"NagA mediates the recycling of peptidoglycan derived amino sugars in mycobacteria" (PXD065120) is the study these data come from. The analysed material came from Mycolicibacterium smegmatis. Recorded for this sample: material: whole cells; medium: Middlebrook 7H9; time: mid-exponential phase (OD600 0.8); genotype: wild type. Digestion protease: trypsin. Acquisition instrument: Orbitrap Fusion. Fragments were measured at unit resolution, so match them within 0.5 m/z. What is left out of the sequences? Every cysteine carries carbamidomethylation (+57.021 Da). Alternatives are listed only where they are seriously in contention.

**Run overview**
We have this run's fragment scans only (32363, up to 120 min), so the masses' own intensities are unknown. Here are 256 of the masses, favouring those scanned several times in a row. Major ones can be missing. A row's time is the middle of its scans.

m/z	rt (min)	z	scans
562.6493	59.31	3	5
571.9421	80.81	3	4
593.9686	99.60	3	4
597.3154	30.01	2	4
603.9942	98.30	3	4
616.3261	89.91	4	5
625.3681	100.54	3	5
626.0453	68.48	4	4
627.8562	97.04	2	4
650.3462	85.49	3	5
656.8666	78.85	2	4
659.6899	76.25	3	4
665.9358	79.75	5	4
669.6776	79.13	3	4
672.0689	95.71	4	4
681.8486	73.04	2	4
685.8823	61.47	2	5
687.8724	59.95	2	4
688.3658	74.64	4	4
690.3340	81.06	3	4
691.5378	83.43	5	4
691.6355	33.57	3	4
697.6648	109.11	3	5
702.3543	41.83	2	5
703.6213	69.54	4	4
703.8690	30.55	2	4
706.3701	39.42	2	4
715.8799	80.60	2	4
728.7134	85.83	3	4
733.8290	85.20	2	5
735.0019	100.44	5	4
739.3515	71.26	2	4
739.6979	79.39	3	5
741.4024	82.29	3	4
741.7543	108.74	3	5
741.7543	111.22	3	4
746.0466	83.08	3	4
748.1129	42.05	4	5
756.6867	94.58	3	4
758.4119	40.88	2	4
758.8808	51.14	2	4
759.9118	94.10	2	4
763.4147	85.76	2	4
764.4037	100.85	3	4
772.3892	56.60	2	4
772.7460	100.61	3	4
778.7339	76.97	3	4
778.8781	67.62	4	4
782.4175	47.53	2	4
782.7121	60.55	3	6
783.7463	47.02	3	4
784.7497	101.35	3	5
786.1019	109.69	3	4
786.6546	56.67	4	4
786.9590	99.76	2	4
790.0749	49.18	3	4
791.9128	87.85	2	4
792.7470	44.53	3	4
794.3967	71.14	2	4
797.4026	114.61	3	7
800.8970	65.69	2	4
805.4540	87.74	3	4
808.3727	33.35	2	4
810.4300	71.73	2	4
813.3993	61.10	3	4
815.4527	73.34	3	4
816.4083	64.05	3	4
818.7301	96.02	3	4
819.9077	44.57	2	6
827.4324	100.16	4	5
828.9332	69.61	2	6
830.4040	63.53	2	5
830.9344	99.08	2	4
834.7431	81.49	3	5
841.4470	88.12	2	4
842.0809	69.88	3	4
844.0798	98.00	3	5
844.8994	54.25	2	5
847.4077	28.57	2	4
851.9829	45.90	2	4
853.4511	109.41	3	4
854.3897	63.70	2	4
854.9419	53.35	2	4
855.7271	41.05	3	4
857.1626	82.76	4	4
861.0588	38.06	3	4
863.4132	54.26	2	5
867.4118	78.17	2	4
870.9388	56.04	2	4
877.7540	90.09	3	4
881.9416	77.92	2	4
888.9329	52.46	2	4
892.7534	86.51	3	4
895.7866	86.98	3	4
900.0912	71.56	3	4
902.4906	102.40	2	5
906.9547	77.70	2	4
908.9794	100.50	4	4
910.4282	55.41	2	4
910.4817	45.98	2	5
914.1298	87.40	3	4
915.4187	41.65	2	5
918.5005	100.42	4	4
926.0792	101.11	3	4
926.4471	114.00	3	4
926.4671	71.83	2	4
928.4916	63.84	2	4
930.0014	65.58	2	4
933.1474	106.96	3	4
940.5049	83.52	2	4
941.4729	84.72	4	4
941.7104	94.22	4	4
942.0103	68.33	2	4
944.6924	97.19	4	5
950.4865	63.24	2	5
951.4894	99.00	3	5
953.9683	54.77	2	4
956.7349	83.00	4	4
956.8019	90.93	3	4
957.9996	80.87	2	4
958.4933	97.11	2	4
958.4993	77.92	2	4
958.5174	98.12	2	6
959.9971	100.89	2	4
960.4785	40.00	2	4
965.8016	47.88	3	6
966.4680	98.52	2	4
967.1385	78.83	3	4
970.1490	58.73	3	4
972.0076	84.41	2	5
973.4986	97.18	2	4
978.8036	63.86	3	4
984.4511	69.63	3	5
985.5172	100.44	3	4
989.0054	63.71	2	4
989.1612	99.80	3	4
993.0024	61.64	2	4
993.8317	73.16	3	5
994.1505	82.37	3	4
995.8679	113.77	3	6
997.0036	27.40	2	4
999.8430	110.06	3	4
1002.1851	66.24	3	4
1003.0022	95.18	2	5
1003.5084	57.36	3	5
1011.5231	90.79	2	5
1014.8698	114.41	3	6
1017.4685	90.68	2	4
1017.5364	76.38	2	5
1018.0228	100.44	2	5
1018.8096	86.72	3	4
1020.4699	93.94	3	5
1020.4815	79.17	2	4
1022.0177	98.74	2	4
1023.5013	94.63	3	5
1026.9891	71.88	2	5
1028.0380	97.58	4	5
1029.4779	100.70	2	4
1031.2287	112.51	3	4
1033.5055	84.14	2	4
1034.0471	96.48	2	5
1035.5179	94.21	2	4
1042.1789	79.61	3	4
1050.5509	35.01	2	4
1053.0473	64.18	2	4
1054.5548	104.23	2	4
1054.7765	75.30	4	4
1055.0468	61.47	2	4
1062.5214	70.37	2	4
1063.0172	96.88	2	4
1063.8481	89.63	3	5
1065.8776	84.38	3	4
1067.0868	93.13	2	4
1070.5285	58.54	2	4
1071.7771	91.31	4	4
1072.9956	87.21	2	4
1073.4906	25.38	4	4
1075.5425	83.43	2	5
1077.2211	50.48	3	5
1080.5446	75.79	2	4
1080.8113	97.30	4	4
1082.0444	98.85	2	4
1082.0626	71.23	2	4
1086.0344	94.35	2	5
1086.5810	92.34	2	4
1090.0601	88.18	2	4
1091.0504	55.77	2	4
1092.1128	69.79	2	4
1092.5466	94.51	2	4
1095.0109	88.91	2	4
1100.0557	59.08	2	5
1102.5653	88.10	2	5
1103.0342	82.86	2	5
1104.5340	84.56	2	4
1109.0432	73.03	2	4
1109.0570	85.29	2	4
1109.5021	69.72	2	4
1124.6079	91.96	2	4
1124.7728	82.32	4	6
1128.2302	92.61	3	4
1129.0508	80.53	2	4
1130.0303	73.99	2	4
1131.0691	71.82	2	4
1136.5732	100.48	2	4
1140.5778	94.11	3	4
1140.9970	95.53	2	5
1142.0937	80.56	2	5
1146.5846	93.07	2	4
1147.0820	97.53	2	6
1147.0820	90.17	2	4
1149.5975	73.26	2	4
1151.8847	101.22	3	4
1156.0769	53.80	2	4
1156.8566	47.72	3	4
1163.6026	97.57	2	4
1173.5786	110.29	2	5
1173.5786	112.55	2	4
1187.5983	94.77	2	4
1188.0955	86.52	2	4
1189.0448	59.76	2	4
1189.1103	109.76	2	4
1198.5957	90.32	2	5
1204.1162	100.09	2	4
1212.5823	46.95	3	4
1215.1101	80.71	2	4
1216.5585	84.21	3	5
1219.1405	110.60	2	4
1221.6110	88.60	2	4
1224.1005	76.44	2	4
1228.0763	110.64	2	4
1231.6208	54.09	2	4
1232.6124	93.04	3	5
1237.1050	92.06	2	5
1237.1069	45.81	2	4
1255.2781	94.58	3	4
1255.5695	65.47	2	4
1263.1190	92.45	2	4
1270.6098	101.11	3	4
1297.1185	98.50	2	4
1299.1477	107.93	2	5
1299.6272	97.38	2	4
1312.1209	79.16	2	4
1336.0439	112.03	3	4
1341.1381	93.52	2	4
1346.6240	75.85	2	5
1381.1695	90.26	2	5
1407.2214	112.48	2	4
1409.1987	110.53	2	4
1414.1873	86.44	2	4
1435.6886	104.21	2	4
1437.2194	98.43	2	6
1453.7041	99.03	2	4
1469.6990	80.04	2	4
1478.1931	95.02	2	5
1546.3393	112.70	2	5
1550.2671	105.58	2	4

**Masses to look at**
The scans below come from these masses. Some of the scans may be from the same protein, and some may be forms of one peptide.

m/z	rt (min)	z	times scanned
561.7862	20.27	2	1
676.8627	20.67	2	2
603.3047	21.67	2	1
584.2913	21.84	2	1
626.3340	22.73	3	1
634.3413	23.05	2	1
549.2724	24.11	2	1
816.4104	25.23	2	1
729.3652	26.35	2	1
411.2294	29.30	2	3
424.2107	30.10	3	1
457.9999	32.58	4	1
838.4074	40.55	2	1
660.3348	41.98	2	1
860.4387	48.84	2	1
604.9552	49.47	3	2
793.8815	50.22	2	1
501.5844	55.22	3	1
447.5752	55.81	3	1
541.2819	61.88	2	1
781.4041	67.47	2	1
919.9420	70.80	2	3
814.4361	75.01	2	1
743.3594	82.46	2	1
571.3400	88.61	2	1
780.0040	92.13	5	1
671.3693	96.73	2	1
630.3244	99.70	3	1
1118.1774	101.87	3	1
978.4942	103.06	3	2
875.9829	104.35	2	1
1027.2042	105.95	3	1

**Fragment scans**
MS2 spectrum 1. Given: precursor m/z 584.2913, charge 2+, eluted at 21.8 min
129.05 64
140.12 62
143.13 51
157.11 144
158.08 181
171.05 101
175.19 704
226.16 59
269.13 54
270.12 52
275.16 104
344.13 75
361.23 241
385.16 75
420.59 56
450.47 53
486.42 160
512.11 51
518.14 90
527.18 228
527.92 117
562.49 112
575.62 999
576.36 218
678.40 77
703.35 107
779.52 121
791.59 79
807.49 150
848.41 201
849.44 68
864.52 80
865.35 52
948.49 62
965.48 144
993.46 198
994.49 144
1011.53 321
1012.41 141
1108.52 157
Top candidate: RYGTLSEGER 99%
Fragment annotation:
mz,ion
129.05,a1+
157.11,y1-H2O+
158.08,y1-NH3+
175.19,y1+
344.13,y3-NH3+
361.23,y3+
575.62,precursor-H2O++
678.40,b6+
791.59,y7+
807.49,b7+
848.41,y8+
849.44,y8+ isotope
864.52,b8+
865.35,b8+ isotope
993.46,b9+
1011.53,y9+
1012.41,y9+ isotope

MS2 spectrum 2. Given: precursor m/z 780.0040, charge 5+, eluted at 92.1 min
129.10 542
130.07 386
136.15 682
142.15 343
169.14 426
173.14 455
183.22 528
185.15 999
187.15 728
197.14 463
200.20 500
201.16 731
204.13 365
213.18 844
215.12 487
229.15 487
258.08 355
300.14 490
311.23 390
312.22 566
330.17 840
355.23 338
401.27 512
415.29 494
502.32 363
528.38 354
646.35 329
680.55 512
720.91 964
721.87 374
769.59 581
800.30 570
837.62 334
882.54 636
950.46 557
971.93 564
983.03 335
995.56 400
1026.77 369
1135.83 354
Top candidate: LTDLAADPDAPAM(ox)VLVTHHVEEIPVGFSHGLILSEGK isolated at M+1 85%
Fragment annotation:
mz,ion
129.10,y1-H2O+
187.15,a2+
204.13,y2+
215.12,b2+
330.17,b3+
646.35,y6+
995.56,y28+++

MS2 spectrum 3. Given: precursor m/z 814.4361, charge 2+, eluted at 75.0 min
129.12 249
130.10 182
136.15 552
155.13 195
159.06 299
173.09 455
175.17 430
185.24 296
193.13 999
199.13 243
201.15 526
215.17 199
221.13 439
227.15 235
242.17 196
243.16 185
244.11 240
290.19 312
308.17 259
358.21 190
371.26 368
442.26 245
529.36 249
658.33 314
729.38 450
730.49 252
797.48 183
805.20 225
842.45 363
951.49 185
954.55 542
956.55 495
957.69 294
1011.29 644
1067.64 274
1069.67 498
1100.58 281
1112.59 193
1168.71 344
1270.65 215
Top candidate: ATASEVLNLAESAPVR 99%
Fragment annotation:
mz,ion
155.13,b2-H2O+
173.09,b2+
175.17,y1+
227.15,b3-NH3+
244.11,b3+
371.26,y3+
442.26,y4+ or b5-H2O+
529.36,y5+
658.33,y6+
729.38,y7+
730.49,y7+ isotope
842.45,y8+
956.55,y9+
957.69,y9+ isotope
1069.67,y10+
1168.71,y11+

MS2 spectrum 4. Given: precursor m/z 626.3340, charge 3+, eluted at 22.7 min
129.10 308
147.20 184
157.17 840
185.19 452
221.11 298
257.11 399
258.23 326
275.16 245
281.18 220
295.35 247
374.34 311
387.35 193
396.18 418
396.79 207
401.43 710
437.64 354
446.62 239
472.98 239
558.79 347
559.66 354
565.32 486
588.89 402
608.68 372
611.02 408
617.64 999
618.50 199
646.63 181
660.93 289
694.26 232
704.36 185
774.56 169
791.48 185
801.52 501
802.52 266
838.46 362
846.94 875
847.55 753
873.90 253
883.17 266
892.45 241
Top candidate: IAPTRPHSDTPGSSVVQK 90%
Fragment annotation:
mz,ion
129.10,y1-H2O+
147.20,y1+
157.17,a2+
185.19,b2+
275.16,y2+
374.34,y3+
387.35,b7++
401.43,y8++
565.32,y16+++
588.89,y17+++
660.93,y13-H2O++
704.36,y7+
801.52,y8+
802.52,y8+ isotope
846.94,y16++

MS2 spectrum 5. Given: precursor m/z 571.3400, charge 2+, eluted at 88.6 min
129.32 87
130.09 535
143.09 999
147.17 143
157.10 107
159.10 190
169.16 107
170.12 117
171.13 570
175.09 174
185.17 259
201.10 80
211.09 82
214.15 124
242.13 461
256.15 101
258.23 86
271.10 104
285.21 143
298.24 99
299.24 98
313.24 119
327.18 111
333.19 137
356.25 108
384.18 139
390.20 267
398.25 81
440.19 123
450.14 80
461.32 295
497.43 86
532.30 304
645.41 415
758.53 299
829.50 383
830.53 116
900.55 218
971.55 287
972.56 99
Top candidate: GIAAALLAAGWK 99%
Fragment annotation:
mz,ion
130.09,y1-NH3+
143.09,a2+
147.17,y1+
159.10,imm. W
171.13,b2+
214.15,a3+
242.13,b3+
285.21,a4+
313.24,b4+
333.19,y2+
356.25,a5+
384.18,b5+
390.20,y3+
461.32,y4+
497.43,b6+
532.30,y5+
645.41,y6+
758.53,y7+
829.50,y8+
830.53,y8+ isotope
900.55,y9+
971.55,y10+
972.56,y10+ isotope

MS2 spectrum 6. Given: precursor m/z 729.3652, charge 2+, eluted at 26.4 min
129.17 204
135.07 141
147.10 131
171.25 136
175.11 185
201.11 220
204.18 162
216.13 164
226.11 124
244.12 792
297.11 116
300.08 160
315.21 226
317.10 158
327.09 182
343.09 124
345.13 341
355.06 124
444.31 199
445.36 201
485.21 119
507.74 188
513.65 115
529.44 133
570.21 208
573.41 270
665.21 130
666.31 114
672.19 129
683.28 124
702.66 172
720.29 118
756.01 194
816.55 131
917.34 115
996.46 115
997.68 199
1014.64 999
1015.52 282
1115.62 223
Top candidate: GGEVTPTNEQLQGK 99%
Fragment annotation:
mz,ion
129.17,y1-H2O+
147.10,y1+
204.18,y2+
216.13,a3+
226.11,b3-H2O+
244.12,b3+
315.21,a4+ or y3-NH3+
343.09,b4+
444.31,b5+
445.36,y4+
507.74,y9++
573.41,y5+
720.29,precursor-H2O++
816.55,y7+
996.46,b10-NH3+
1014.64,y9+
1015.52,y9+ isotope
1115.62,y10+

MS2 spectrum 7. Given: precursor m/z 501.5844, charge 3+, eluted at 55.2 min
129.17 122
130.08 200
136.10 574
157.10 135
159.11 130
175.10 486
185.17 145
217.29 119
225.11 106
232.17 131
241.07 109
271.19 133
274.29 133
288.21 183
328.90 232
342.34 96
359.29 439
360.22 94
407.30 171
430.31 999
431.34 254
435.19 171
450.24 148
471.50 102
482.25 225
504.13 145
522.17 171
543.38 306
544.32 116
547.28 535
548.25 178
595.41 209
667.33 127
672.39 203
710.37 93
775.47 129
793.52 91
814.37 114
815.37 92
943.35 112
Top candidate: QWHSYEELAALR 99%
Fragment annotation:
mz,ion
136.10,imm. Y
157.10,y1-H2O+
159.11,imm. W
175.10,y1+
271.19,y2-NH3+
288.21,y2+
359.29,y3+
360.22,y3+ isotope
407.30,b6-H2O++
430.31,y4+
431.34,y4+ isotope
435.19,b3-NH3+
522.17,b4-NH3+
543.38,y5+
544.32,y5+ isotope
672.39,y6+
814.37,b6-NH3+
943.35,b7-NH3+

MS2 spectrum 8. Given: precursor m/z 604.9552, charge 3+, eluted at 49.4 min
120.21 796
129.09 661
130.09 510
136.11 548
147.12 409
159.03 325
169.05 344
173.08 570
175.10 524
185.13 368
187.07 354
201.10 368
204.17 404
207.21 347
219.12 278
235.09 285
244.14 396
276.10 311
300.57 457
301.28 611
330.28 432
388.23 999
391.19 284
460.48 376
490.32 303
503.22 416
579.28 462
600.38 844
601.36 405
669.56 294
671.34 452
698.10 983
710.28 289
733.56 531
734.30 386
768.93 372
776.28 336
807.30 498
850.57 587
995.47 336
Top candidate: SYRGDMINGFAPDAAAR isolated at M+1 90%
Fragment annotation:
mz,ion
120.21,imm. F
136.11,imm. Y
175.10,y1+
204.17,b3++
388.23,y4+
503.22,y5+
579.28,b5+
600.38,y6+
601.36,y6+ isotope
671.34,y7+
710.28,b6+

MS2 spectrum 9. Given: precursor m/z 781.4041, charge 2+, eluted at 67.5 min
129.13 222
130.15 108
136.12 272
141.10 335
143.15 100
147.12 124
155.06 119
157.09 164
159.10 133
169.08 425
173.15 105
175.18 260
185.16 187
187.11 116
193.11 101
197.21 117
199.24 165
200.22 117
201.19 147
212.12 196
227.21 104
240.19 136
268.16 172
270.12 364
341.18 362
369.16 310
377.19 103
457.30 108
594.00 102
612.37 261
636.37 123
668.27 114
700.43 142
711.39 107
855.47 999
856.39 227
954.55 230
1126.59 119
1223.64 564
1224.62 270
Top candidate: VAPAPGDVPVFSSYR 99%
Fragment annotation:
mz,ion
136.12,imm. Y
143.15,a2+
157.09,y1-H2O+
175.18,y1+
240.19,a3+
268.16,b3+
612.37,y11++
855.47,y7+
856.39,y7+ isotope
954.55,y8+
1126.59,y10+
1223.64,y11+

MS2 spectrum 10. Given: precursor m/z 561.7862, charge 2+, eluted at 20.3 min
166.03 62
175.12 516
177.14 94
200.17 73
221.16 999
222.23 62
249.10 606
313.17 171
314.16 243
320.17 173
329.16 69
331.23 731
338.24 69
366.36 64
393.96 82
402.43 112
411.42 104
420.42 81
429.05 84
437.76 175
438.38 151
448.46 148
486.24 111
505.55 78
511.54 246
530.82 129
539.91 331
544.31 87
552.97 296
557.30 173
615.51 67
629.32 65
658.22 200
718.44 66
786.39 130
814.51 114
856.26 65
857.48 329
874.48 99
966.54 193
Top candidate: TFAQTAGDRR 99%
Fragment annotation:
mz,ion
175.12,y1+
221.16,a2+
249.10,b2+
313.17,y2-H2O+
314.16,y2-NH3+
320.17,b3+
329.16,y6-H2O++
331.23,y2+
338.24,y6++
402.43,y7++
437.76,y8++
486.24,y4-NH3+
511.54,y9++
552.97,precursor-H2O++
557.30,y5-NH3+
786.39,y7-NH3+
857.48,y8-NH3+
874.48,y8+

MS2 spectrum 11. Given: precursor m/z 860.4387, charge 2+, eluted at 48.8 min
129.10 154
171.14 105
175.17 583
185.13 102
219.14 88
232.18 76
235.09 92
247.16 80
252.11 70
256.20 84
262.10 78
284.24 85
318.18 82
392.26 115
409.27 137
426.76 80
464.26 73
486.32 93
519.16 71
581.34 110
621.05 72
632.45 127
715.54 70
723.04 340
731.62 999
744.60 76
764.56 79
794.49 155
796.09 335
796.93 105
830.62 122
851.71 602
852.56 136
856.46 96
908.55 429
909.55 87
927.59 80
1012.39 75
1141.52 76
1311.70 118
Top candidate: EEPWNRPLFAAPHR 99%
Fragment annotation:
mz,ion
175.17,y1+
392.26,y3-NH3+
409.27,y3+
621.05,b10++
731.62,y12++
764.56,b13-H2O++
794.49,b6-H2O+ or y7-NH3+
796.09,y13++
851.71,precursor-H2O++
908.55,y8+
1311.70,b11+

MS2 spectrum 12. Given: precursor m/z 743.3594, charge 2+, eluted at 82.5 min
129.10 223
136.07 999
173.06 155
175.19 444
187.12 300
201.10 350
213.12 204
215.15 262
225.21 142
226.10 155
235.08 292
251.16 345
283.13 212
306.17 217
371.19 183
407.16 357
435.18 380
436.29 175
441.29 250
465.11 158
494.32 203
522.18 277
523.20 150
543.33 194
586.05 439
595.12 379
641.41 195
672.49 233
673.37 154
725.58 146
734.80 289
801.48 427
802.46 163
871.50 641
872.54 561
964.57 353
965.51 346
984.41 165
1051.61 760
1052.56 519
Against scan 7, the neutral mass is about 17.03 Da lighter. Shared peaks include that scan's y1+, y5+ and y6+.
Top candidate: (pyro)-QWHSYEELAALR 99%
Fragment annotation:
mz,ion
136.07,imm. Y
175.19,y1+
407.16,a3+
435.18,b3+
494.32,a4+
522.18,b4+
543.33,y5+
595.12,y10++
672.49,y6+
801.48,y7+
802.46,y7+ isotope
964.57,y8+
1051.61,y9+
1052.56,y9+ isotope

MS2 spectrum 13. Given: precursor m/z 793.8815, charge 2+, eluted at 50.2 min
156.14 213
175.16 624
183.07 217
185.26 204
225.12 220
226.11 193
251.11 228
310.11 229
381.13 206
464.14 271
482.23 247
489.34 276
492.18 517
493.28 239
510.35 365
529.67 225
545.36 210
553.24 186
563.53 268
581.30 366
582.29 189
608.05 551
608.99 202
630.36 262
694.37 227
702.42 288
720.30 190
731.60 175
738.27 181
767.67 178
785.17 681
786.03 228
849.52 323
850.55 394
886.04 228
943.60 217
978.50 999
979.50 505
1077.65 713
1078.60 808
Top candidate: no confident match

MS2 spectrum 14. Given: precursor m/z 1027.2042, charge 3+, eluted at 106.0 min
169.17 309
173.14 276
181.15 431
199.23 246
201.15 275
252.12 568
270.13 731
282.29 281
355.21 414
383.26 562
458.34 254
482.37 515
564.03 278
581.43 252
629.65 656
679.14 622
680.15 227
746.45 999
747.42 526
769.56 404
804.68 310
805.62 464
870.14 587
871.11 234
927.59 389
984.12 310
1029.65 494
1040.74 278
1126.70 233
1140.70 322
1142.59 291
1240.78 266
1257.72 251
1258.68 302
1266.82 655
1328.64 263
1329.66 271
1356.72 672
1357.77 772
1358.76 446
Top candidate: SLMTDPELLLLDEPAAGLDLGGREDLVAR 90%
Fragment annotation:
mz,ion
173.14,a2+ or y3++
201.15,b2+
458.34,y4+
769.56,y22+++
805.62,y16++
870.14,y17++
927.59,y18++
984.12,y19++
1040.74,y20++
1257.72,y24-H2O++
1266.82,y24++

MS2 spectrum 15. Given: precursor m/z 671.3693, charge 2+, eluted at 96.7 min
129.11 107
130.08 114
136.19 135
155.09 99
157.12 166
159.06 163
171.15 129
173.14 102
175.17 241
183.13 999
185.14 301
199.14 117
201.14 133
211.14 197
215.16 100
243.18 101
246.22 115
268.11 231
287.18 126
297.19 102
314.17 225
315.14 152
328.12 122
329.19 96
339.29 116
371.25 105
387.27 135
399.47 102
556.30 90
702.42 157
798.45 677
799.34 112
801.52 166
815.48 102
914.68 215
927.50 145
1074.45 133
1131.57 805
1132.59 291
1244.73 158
Top candidate: PIGFEPLQWVR 90%
Fragment annotation:
mz,ion
157.12,y1-H2O+
159.06,imm. W
175.17,y1+
183.13,a2+
211.14,b2+
268.11,b3+
387.27,a4+
798.45,y6+
799.34,y6+ isotope
927.50,y7+
1074.45,y8+
1131.57,y9+
1132.59,y9+ isotope
1244.73,y10+

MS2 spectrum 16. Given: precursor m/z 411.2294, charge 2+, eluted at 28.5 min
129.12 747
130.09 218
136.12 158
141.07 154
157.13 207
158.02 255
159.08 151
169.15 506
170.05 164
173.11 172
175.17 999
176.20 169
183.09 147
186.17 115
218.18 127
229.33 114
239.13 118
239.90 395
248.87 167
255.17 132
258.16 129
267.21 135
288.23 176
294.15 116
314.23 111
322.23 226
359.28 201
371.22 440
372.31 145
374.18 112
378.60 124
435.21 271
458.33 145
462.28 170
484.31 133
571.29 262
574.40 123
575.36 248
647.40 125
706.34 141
Top candidate: DGLTFLR 65%
Fragment annotation:
mz,ion
157.13,y1-H2O+
173.11,b2+
175.17,y1+
258.16,a3+
288.23,y2+
435.21,y3+
647.40,b6+
706.34,y6+

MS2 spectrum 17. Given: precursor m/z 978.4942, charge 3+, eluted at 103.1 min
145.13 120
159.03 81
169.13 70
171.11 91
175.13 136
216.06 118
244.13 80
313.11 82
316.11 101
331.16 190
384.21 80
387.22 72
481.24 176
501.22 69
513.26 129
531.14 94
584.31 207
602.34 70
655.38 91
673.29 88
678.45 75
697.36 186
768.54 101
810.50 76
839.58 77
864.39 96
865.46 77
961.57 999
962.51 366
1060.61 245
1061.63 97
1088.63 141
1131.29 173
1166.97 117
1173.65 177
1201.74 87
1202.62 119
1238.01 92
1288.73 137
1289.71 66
Top candidate: SGADEAAAPVYSHLLYDIVPGEYQIVR 99%
Fragment annotation:
mz,ion
145.13,b2+
175.13,y1+
216.06,b3+
313.11,b4-H2O+
331.16,b4+
387.22,y3+
481.24,y8++
513.26,b6-H2O+
531.14,b6+
584.31,b7-H2O+
602.34,b7+
655.38,b8-H2O+
673.29,b8+
678.45,y5+
839.58,y14++
864.39,y7+
961.57,y8+
962.51,y8+ isotope
1060.61,y9+
1061.63,y9+ isotope
1131.29,y19++
1166.97,y20++
1173.65,y10+
1202.62,y21++
1238.01,y22++
1288.73,y11+
1289.71,y11+ isotope

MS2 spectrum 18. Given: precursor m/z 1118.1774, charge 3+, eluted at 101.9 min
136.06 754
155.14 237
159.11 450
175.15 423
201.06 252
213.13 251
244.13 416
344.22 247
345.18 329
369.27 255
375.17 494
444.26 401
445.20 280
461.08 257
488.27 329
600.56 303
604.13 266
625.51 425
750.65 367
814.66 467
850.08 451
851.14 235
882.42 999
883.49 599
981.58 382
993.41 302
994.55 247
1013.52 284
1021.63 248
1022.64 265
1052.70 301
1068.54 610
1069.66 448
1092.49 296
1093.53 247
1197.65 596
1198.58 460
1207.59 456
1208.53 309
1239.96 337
Top candidate: WREQYDDVDYEQAVNMLESVGAEHLAER 99%
Fragment annotation:
mz,ion
136.06,imm. Y
159.11,imm. W
175.15,y1+
375.17,y3+
444.26,a3+
488.27,y4+
604.13,b9++
625.51,y5+
750.65,b11++
814.66,b12++
850.08,b13++
882.42,y8+
883.49,y8+ isotope
981.58,y9+
993.41,b7+
1068.54,y10+
1069.66,y10+ isotope
1092.49,b8+
1093.53,b8+ isotope
1197.65,y11+
1198.58,y11+ isotope
1207.59,b9+
1208.53,b9+ isotope

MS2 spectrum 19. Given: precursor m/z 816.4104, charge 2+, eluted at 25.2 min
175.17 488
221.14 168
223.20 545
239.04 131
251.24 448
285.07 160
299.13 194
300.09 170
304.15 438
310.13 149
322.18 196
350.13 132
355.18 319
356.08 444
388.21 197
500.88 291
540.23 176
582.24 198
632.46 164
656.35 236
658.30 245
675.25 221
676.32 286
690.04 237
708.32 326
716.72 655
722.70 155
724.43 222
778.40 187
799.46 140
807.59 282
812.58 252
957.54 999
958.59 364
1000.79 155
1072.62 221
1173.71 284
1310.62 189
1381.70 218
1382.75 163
Top candidate: HIAHTDPELTEAAAR 99%
Fragment annotation:
mz,ion
175.17,y1+
223.20,a2+
251.24,b2+
299.13,y3-H2O+
304.15,b3-H2O+
322.18,b3+
388.21,y4+
658.30,b12++ or b6-NH3+
675.25,b6+
807.59,precursor-H2O++
957.54,y9+
958.59,y9+ isotope
1072.62,y10+
1173.71,y11+
1310.62,y12+
1381.70,y13+
1382.75,y13+ isotope

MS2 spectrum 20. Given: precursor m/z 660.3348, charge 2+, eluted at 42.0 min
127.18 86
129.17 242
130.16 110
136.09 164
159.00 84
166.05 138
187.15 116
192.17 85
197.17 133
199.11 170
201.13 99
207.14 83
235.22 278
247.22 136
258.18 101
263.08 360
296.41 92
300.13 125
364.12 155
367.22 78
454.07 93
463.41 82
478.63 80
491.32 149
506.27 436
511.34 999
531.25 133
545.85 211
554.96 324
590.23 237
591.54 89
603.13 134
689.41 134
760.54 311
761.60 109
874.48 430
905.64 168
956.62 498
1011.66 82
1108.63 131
Top candidate: M(ox)DTPVAVVTGASR 99%
Fragment annotation:
mz,ion
235.22,a2+
263.08,b2+
364.12,b3+
491.32,y5+
590.23,y6+
689.41,y7+
760.54,y8+
761.60,y8+ isotope
956.62,y10+

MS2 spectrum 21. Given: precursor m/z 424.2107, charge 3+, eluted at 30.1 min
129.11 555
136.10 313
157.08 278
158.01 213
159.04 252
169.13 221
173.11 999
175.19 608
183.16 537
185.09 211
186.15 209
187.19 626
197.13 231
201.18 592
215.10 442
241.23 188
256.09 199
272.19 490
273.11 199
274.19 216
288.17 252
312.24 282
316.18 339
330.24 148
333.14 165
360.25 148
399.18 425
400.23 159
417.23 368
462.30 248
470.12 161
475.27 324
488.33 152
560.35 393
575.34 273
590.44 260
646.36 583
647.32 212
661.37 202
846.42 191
Top candidate: VDPIGGAADYHR 99%
Fragment annotation:
mz,ion
136.10,imm. Y
175.19,y1+
187.19,a2+
197.13,b2-H2O+
215.10,b2+
312.24,y2+ or b3+
399.18,b9++
475.27,y3+
590.44,y4+
661.37,y5+
846.42,y8+

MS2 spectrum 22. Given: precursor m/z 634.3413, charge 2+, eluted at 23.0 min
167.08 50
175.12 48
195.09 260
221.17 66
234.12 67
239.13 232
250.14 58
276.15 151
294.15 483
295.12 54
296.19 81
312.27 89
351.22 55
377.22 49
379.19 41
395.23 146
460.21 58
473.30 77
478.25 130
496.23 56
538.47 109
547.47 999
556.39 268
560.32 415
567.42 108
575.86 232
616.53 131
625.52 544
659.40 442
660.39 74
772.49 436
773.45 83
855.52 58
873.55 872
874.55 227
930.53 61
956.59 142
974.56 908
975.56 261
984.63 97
Top candidate: VGHTTLVSGSGPR 99%
Fragment annotation:
mz,ion
175.12,y1+
276.15,b3-H2O+
294.15,b3+
312.27,y3-NH3+
377.22,b4-H2O+
395.23,b4+
473.30,y5+
478.25,b5-H2O+
496.23,b5+
547.47,b12++ or y11-H2O++
556.39,y11++
560.32,y6+
575.86,y12-H2O++
625.52,precursor-H2O++
659.40,y7+
660.39,y7+ isotope
772.49,y8+
773.45,y8+ isotope
855.52,y9-H2O+
873.55,y9+
874.55,y9+ isotope
956.59,y10-H2O+
974.56,y10+
975.56,y10+ isotope

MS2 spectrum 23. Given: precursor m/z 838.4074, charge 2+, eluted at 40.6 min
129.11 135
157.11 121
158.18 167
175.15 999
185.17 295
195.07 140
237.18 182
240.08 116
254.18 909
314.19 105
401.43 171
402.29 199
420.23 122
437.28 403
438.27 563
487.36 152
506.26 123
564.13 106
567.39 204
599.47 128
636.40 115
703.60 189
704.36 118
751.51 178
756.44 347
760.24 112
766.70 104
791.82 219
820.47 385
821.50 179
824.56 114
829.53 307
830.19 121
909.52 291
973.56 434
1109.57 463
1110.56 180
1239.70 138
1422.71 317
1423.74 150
Top candidate: PRPSEPSPYVEFDR 99%
Fragment annotation:
mz,ion
157.11,y1-H2O+
158.18,y1-NH3+
175.15,y1+
237.18,b2-NH3+
254.18,b2+
420.23,b4-H2O+ or y3-NH3+
437.28,y3+
438.27,b4+
506.26,b9++
567.39,b5+
636.40,a6+
751.51,b7+
820.47,a8+
829.53,precursor-H2O++
1109.57,y9+
1239.70,b11+
1422.71,y12+
1423.74,y12+ isotope

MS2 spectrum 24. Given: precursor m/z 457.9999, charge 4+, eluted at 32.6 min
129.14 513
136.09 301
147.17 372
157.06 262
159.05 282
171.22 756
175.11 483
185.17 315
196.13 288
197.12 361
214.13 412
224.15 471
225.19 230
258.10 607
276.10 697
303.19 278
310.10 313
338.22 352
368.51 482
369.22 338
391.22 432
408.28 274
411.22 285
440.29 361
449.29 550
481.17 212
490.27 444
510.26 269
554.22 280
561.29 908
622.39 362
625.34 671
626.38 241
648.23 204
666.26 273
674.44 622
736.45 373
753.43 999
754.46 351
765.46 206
Top candidate: VVGDHTVGVLVQANHGAR 90%
Fragment annotation:
mz,ion
157.06,y1-H2O+
171.22,a2+
175.11,y1+
303.19,y3+
440.29,y4+
554.22,y5+
561.29,y11++
625.34,y6+
626.38,y6+ isotope
753.43,y7+
754.46,y7+ isotope
765.46,b8+

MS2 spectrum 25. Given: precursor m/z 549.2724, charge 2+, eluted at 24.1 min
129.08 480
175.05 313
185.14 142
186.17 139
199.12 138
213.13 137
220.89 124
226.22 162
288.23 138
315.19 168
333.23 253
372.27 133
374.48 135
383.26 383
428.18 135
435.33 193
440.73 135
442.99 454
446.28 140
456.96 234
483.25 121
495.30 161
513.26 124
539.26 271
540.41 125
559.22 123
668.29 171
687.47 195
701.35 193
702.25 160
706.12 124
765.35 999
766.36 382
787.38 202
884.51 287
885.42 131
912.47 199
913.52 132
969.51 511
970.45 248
Top candidate: KGFPESYNR 99%
Fragment annotation:
mz,ion
175.05,y1+
186.17,b2+
315.19,b3-H2O+
333.23,b3+
383.26,y6++
456.96,y7++
539.26,y4+
559.22,b5+
668.29,y5+
765.35,y6+
766.36,y6+ isotope
912.47,y7+
913.52,y7+ isotope
969.51,y8+
970.45,y8+ isotope

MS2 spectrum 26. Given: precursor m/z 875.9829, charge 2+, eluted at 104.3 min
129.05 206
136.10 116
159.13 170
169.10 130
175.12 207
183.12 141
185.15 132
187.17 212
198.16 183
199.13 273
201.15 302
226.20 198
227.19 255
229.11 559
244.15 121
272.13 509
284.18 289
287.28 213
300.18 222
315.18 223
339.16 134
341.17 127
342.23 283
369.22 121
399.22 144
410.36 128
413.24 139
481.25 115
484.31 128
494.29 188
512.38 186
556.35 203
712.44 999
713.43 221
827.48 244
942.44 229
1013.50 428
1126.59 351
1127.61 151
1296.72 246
Top candidate: EVLLGLLADDPTLEPR 99%
Fragment annotation:
mz,ion
175.12,y1+
201.15,a2+
229.11,b2+
272.13,y2+
342.23,b3+
484.31,a5+
494.29,b5-H2O+
512.38,b5+
712.44,y6+
713.43,y6+ isotope
827.48,y7+
942.44,y8+
1013.50,y9+
1126.59,y10+
1127.61,y10+ isotope
1296.72,y12+

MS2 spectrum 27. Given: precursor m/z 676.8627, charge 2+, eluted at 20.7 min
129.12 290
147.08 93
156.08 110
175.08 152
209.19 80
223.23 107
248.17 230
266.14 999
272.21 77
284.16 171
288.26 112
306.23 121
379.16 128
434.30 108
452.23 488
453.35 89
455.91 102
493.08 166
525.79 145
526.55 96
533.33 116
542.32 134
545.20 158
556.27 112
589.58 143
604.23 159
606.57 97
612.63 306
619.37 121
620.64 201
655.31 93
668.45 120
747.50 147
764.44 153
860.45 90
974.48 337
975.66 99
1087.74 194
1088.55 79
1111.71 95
Top candidate: GAHINLSAHPAHK 99%
Fragment annotation:
mz,ion
129.12,b2+
147.08,y1+
248.17,b3-H2O+
266.14,b3+
284.16,y2+
379.16,b4+
434.30,y4-H2O+
452.23,y4+
453.35,y4+ isotope
493.08,b5+
589.58,y5+
606.57,b6+
612.63,y11++
747.50,y7+
764.44,b8+
860.45,y8+
974.48,y9+
975.66,y9+ isotope
1087.74,y10+
1088.55,y10+ isotope

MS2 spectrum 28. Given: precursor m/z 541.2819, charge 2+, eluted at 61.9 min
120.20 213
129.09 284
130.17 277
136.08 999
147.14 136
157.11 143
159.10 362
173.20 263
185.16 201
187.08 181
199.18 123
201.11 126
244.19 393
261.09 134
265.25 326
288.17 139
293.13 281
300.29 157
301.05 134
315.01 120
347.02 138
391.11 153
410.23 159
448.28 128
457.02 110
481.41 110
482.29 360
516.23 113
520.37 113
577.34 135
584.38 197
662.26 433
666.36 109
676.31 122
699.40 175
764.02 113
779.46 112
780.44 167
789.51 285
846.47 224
Top candidate: YELVEGFPK 99%
Fragment annotation:
mz,ion
120.20,imm. F
129.09,y1-H2O+
147.14,y1+
244.19,y2+
265.25,a2+
293.13,b2+
391.11,y3+
448.28,y4+
577.34,y5+
676.31,y6+
789.51,y7+

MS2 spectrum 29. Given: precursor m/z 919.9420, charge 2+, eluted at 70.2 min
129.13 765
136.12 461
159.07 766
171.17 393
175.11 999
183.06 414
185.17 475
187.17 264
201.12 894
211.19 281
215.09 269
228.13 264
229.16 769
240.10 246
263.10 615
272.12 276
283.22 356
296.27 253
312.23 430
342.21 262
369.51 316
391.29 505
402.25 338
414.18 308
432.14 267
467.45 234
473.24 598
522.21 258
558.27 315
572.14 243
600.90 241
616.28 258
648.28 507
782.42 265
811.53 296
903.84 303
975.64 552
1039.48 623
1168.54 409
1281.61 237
Top candidate: EVITDLENNYSGISER 99%
Fragment annotation:
mz,ion
136.12,imm. Y
175.11,y1+
201.12,a2+
211.19,b2-H2O+
229.16,b2+
342.21,b3+
391.29,y3+
558.27,b5+
648.28,y6+
782.42,b7-H2O+
811.53,y7+
1039.48,y9+
1168.54,y10+
1281.61,y11+

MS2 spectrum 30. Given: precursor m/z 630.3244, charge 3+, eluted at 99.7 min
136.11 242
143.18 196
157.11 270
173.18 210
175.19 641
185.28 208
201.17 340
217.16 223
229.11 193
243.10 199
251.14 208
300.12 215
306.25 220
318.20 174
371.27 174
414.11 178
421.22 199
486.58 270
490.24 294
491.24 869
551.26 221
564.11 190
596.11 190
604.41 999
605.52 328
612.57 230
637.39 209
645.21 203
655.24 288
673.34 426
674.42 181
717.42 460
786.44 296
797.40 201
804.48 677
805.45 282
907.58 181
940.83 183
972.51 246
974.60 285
Top candidate: EHATSFIEGISLLANMR 99%
Fragment annotation:
mz,ion
157.11,y1-H2O+
175.19,y1+
306.25,y2+
421.22,b4-H2O+
491.24,y4+
604.41,y5+
605.52,y5+ isotope
655.24,b6-H2O+
673.34,b6+
674.42,b6+ isotope
717.42,y6+
786.44,b7+
804.48,y7+
805.45,y7+ isotope
972.51,b9+
974.60,y9+

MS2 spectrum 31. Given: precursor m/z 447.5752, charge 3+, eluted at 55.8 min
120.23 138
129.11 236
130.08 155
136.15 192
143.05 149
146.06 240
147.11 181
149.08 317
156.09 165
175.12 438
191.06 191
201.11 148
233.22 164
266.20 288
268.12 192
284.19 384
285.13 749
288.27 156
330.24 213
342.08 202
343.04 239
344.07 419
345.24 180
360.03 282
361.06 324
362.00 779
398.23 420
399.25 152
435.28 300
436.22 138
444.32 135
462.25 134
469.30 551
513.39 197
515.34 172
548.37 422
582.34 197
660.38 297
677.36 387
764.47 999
Top candidate: FHLFDVIGQHK 99%
Fragment annotation:
mz,ion
129.11,y1-H2O+
147.11,y1+
266.20,y2-H2O+ or y7+++
284.19,y2+
285.13,b2+
398.23,b3+
399.25,b3+ isotope
469.30,y4+
582.34,y5+
660.38,b5+

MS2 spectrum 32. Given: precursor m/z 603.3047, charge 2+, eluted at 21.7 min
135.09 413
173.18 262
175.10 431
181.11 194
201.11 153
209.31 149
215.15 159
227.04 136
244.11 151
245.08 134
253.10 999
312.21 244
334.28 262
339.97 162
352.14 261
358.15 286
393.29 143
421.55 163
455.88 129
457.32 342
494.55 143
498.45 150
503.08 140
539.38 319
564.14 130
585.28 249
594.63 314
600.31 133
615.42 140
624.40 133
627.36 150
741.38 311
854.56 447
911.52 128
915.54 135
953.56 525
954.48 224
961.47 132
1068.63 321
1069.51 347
Top candidate: HDVLNESVHR 99%
Fragment annotation:
mz,ion
175.10,y1+
253.10,b2+
312.21,y2+
334.28,b3-H2O+
352.14,b3+
393.29,y3-H2O+
498.45,y4+
594.63,precursor-H2O++
627.36,y5+
741.38,y6+
854.56,y7+
953.56,y8+
954.48,y8+ isotope
1068.63,y9+

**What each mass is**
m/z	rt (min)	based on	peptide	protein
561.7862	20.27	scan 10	TFAQTAGDRR	L-carnitine dehydratase/bile acid-inducible protein F (A0QV70)
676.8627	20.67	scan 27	GAHINLSAHPAHK	recC
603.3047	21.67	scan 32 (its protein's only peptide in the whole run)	HDVLNESVHR	Serine aminopeptidase S33 domain-containing protein (A0R515) (rests on one peptide)
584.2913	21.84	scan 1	RYGTLSEGER	ABC-type molybdenum transport system, ATPase component (A0QRA5)
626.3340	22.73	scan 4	IAPTRPHSDTPGSSVVQK	Hemerythrin HHE cation binding region (I7GAB3)
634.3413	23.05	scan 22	VGHTTLVSGSGPR	D-aminopeptidase (A0QU64)
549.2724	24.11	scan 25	KGFPESYNR	coaA
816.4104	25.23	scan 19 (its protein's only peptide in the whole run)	HIAHTDPELTEAAAR	AB hydrolase-1 domain-containing protein (A0QQ49) (rests on one peptide)
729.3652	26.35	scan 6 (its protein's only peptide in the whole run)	GGEVTPTNEQLQGK	EfeO-type cupredoxin-like domain-containing protein (A0R6C7) (rests on one peptide)
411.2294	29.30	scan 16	DGLTFLR (uncertain)	Hemerythrin HHE cation binding region (I7GAB3), if the peptide is right
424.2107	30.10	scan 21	VDPIGGAADYHR	L-carnitine dehydratase/bile acid-inducible protein F (A0QV70)
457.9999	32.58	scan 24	VVGDHTVGVLVQANHGAR	D-aminopeptidase (A0QU64)
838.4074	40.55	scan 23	PRPSEPSPYVEFDR	coaA
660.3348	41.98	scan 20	M(ox)DTPVAVVTGASR	Short-chain dehydrogenase/reductase SDR (I7G9W8)
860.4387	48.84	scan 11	EEPWNRPLFAAPHR	D-aminopeptidase (A0QU64)
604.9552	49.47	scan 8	SYRGDMINGFAPDAAAR isolated at M+1	aroG
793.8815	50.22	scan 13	unknown	-
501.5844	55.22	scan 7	QWHSYEELAALR	L-carnitine dehydratase/bile acid-inducible protein F (A0QV70)
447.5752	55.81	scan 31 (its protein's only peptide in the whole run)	FHLFDVIGQHK	Carboxymuconolactone decarboxylase (I7G4D8) (rests on one peptide)
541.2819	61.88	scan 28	YELVEGFPK	aspC
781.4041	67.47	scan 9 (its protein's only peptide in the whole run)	VAPAPGDVPVFSSYR	Phosphotransferase enzyme family protein (A0QU15) (rests on one peptide)
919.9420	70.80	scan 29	EVITDLENNYSGISER	ThiS family protein (A0R1X3)
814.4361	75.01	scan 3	ATASEVLNLAESAPVR	recC
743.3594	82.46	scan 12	(pyro)-QWHSYEELAALR	L-carnitine dehydratase/bile acid-inducible protein F (A0QV70)
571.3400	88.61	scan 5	GIAAALLAAGWK	Short-chain dehydrogenase/reductase SDR (I7G9W8)
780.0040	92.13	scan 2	LTDLAADPDAPAM(ox)VLVTHHVEEIPVGFSHGLILSEGK isolated at M+1	ABC-type molybdenum transport system, ATPase component (A0QRA5)
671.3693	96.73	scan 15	PIGFEPLQWVR	-
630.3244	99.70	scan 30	EHATSFIEGISLLANMR	aspC
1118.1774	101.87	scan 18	WREQYDDVDYEQAVNMLESVGAEHLAER	ABC-type molybdenum transport system, ATPase component (A0QRA5)
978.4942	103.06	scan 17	SGADEAAAPVYSHLLYDIVPGEYQIVR	coaA
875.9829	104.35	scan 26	EVLLGLLADDPTLEPR	recC
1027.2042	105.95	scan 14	SLMTDPELLLLDEPAAGLDLGGREDLVAR	ABC-type molybdenum transport system, ATPase component (A0QRA5)

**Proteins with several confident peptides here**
- Scans 1, 2, 14 and 18: 4 peptides of ABC-type molybdenum transport system, ATPase component (MSMEG_1046, A0QRA5). These scans cover residues 123-160 and 168-233 of its 282 residues.
- Scans 3, 26 and 27: 3 peptides of RecBCD enzyme subunit RecC (recC, A0QS30). These scans cover residues 338-353, 384-396 and 427-442 of its 1085 residues.
- Scans 5 and 20: 2 peptides of Short-chain dehydrogenase/reductase SDR (MSMEI_2850, I7G9W8). These scans cover residues 1-13 and 18-29 of its 266 residues.
- Scans 7, 10, 12 and 21: 3 peptides of L-carnitine dehydratase/bile acid-inducible protein F (MSMEG_2468, A0QV70). These scans cover residues 46-57, 110-121 and 327-336 of its 411 residues.
- Scans 11, 22 and 24: 3 peptides of D-aminopeptidase (MSMEG_2092, A0QU64). These scans cover residues 30-42, 60-73 and 189-206 of its 367 residues.
- Scans 17, 23 and 25: 3 peptides of Pantothenate kinase (coaA, A0R2V9). These scans cover residues 2-15, 147-155 and 167-193 of its 312 residues.
- Scans 28 and 30: 2 peptides of Alanine aminotransferase (aspC, I7G268). These scans cover residues 110-118 and 285-301 of its 430 residues.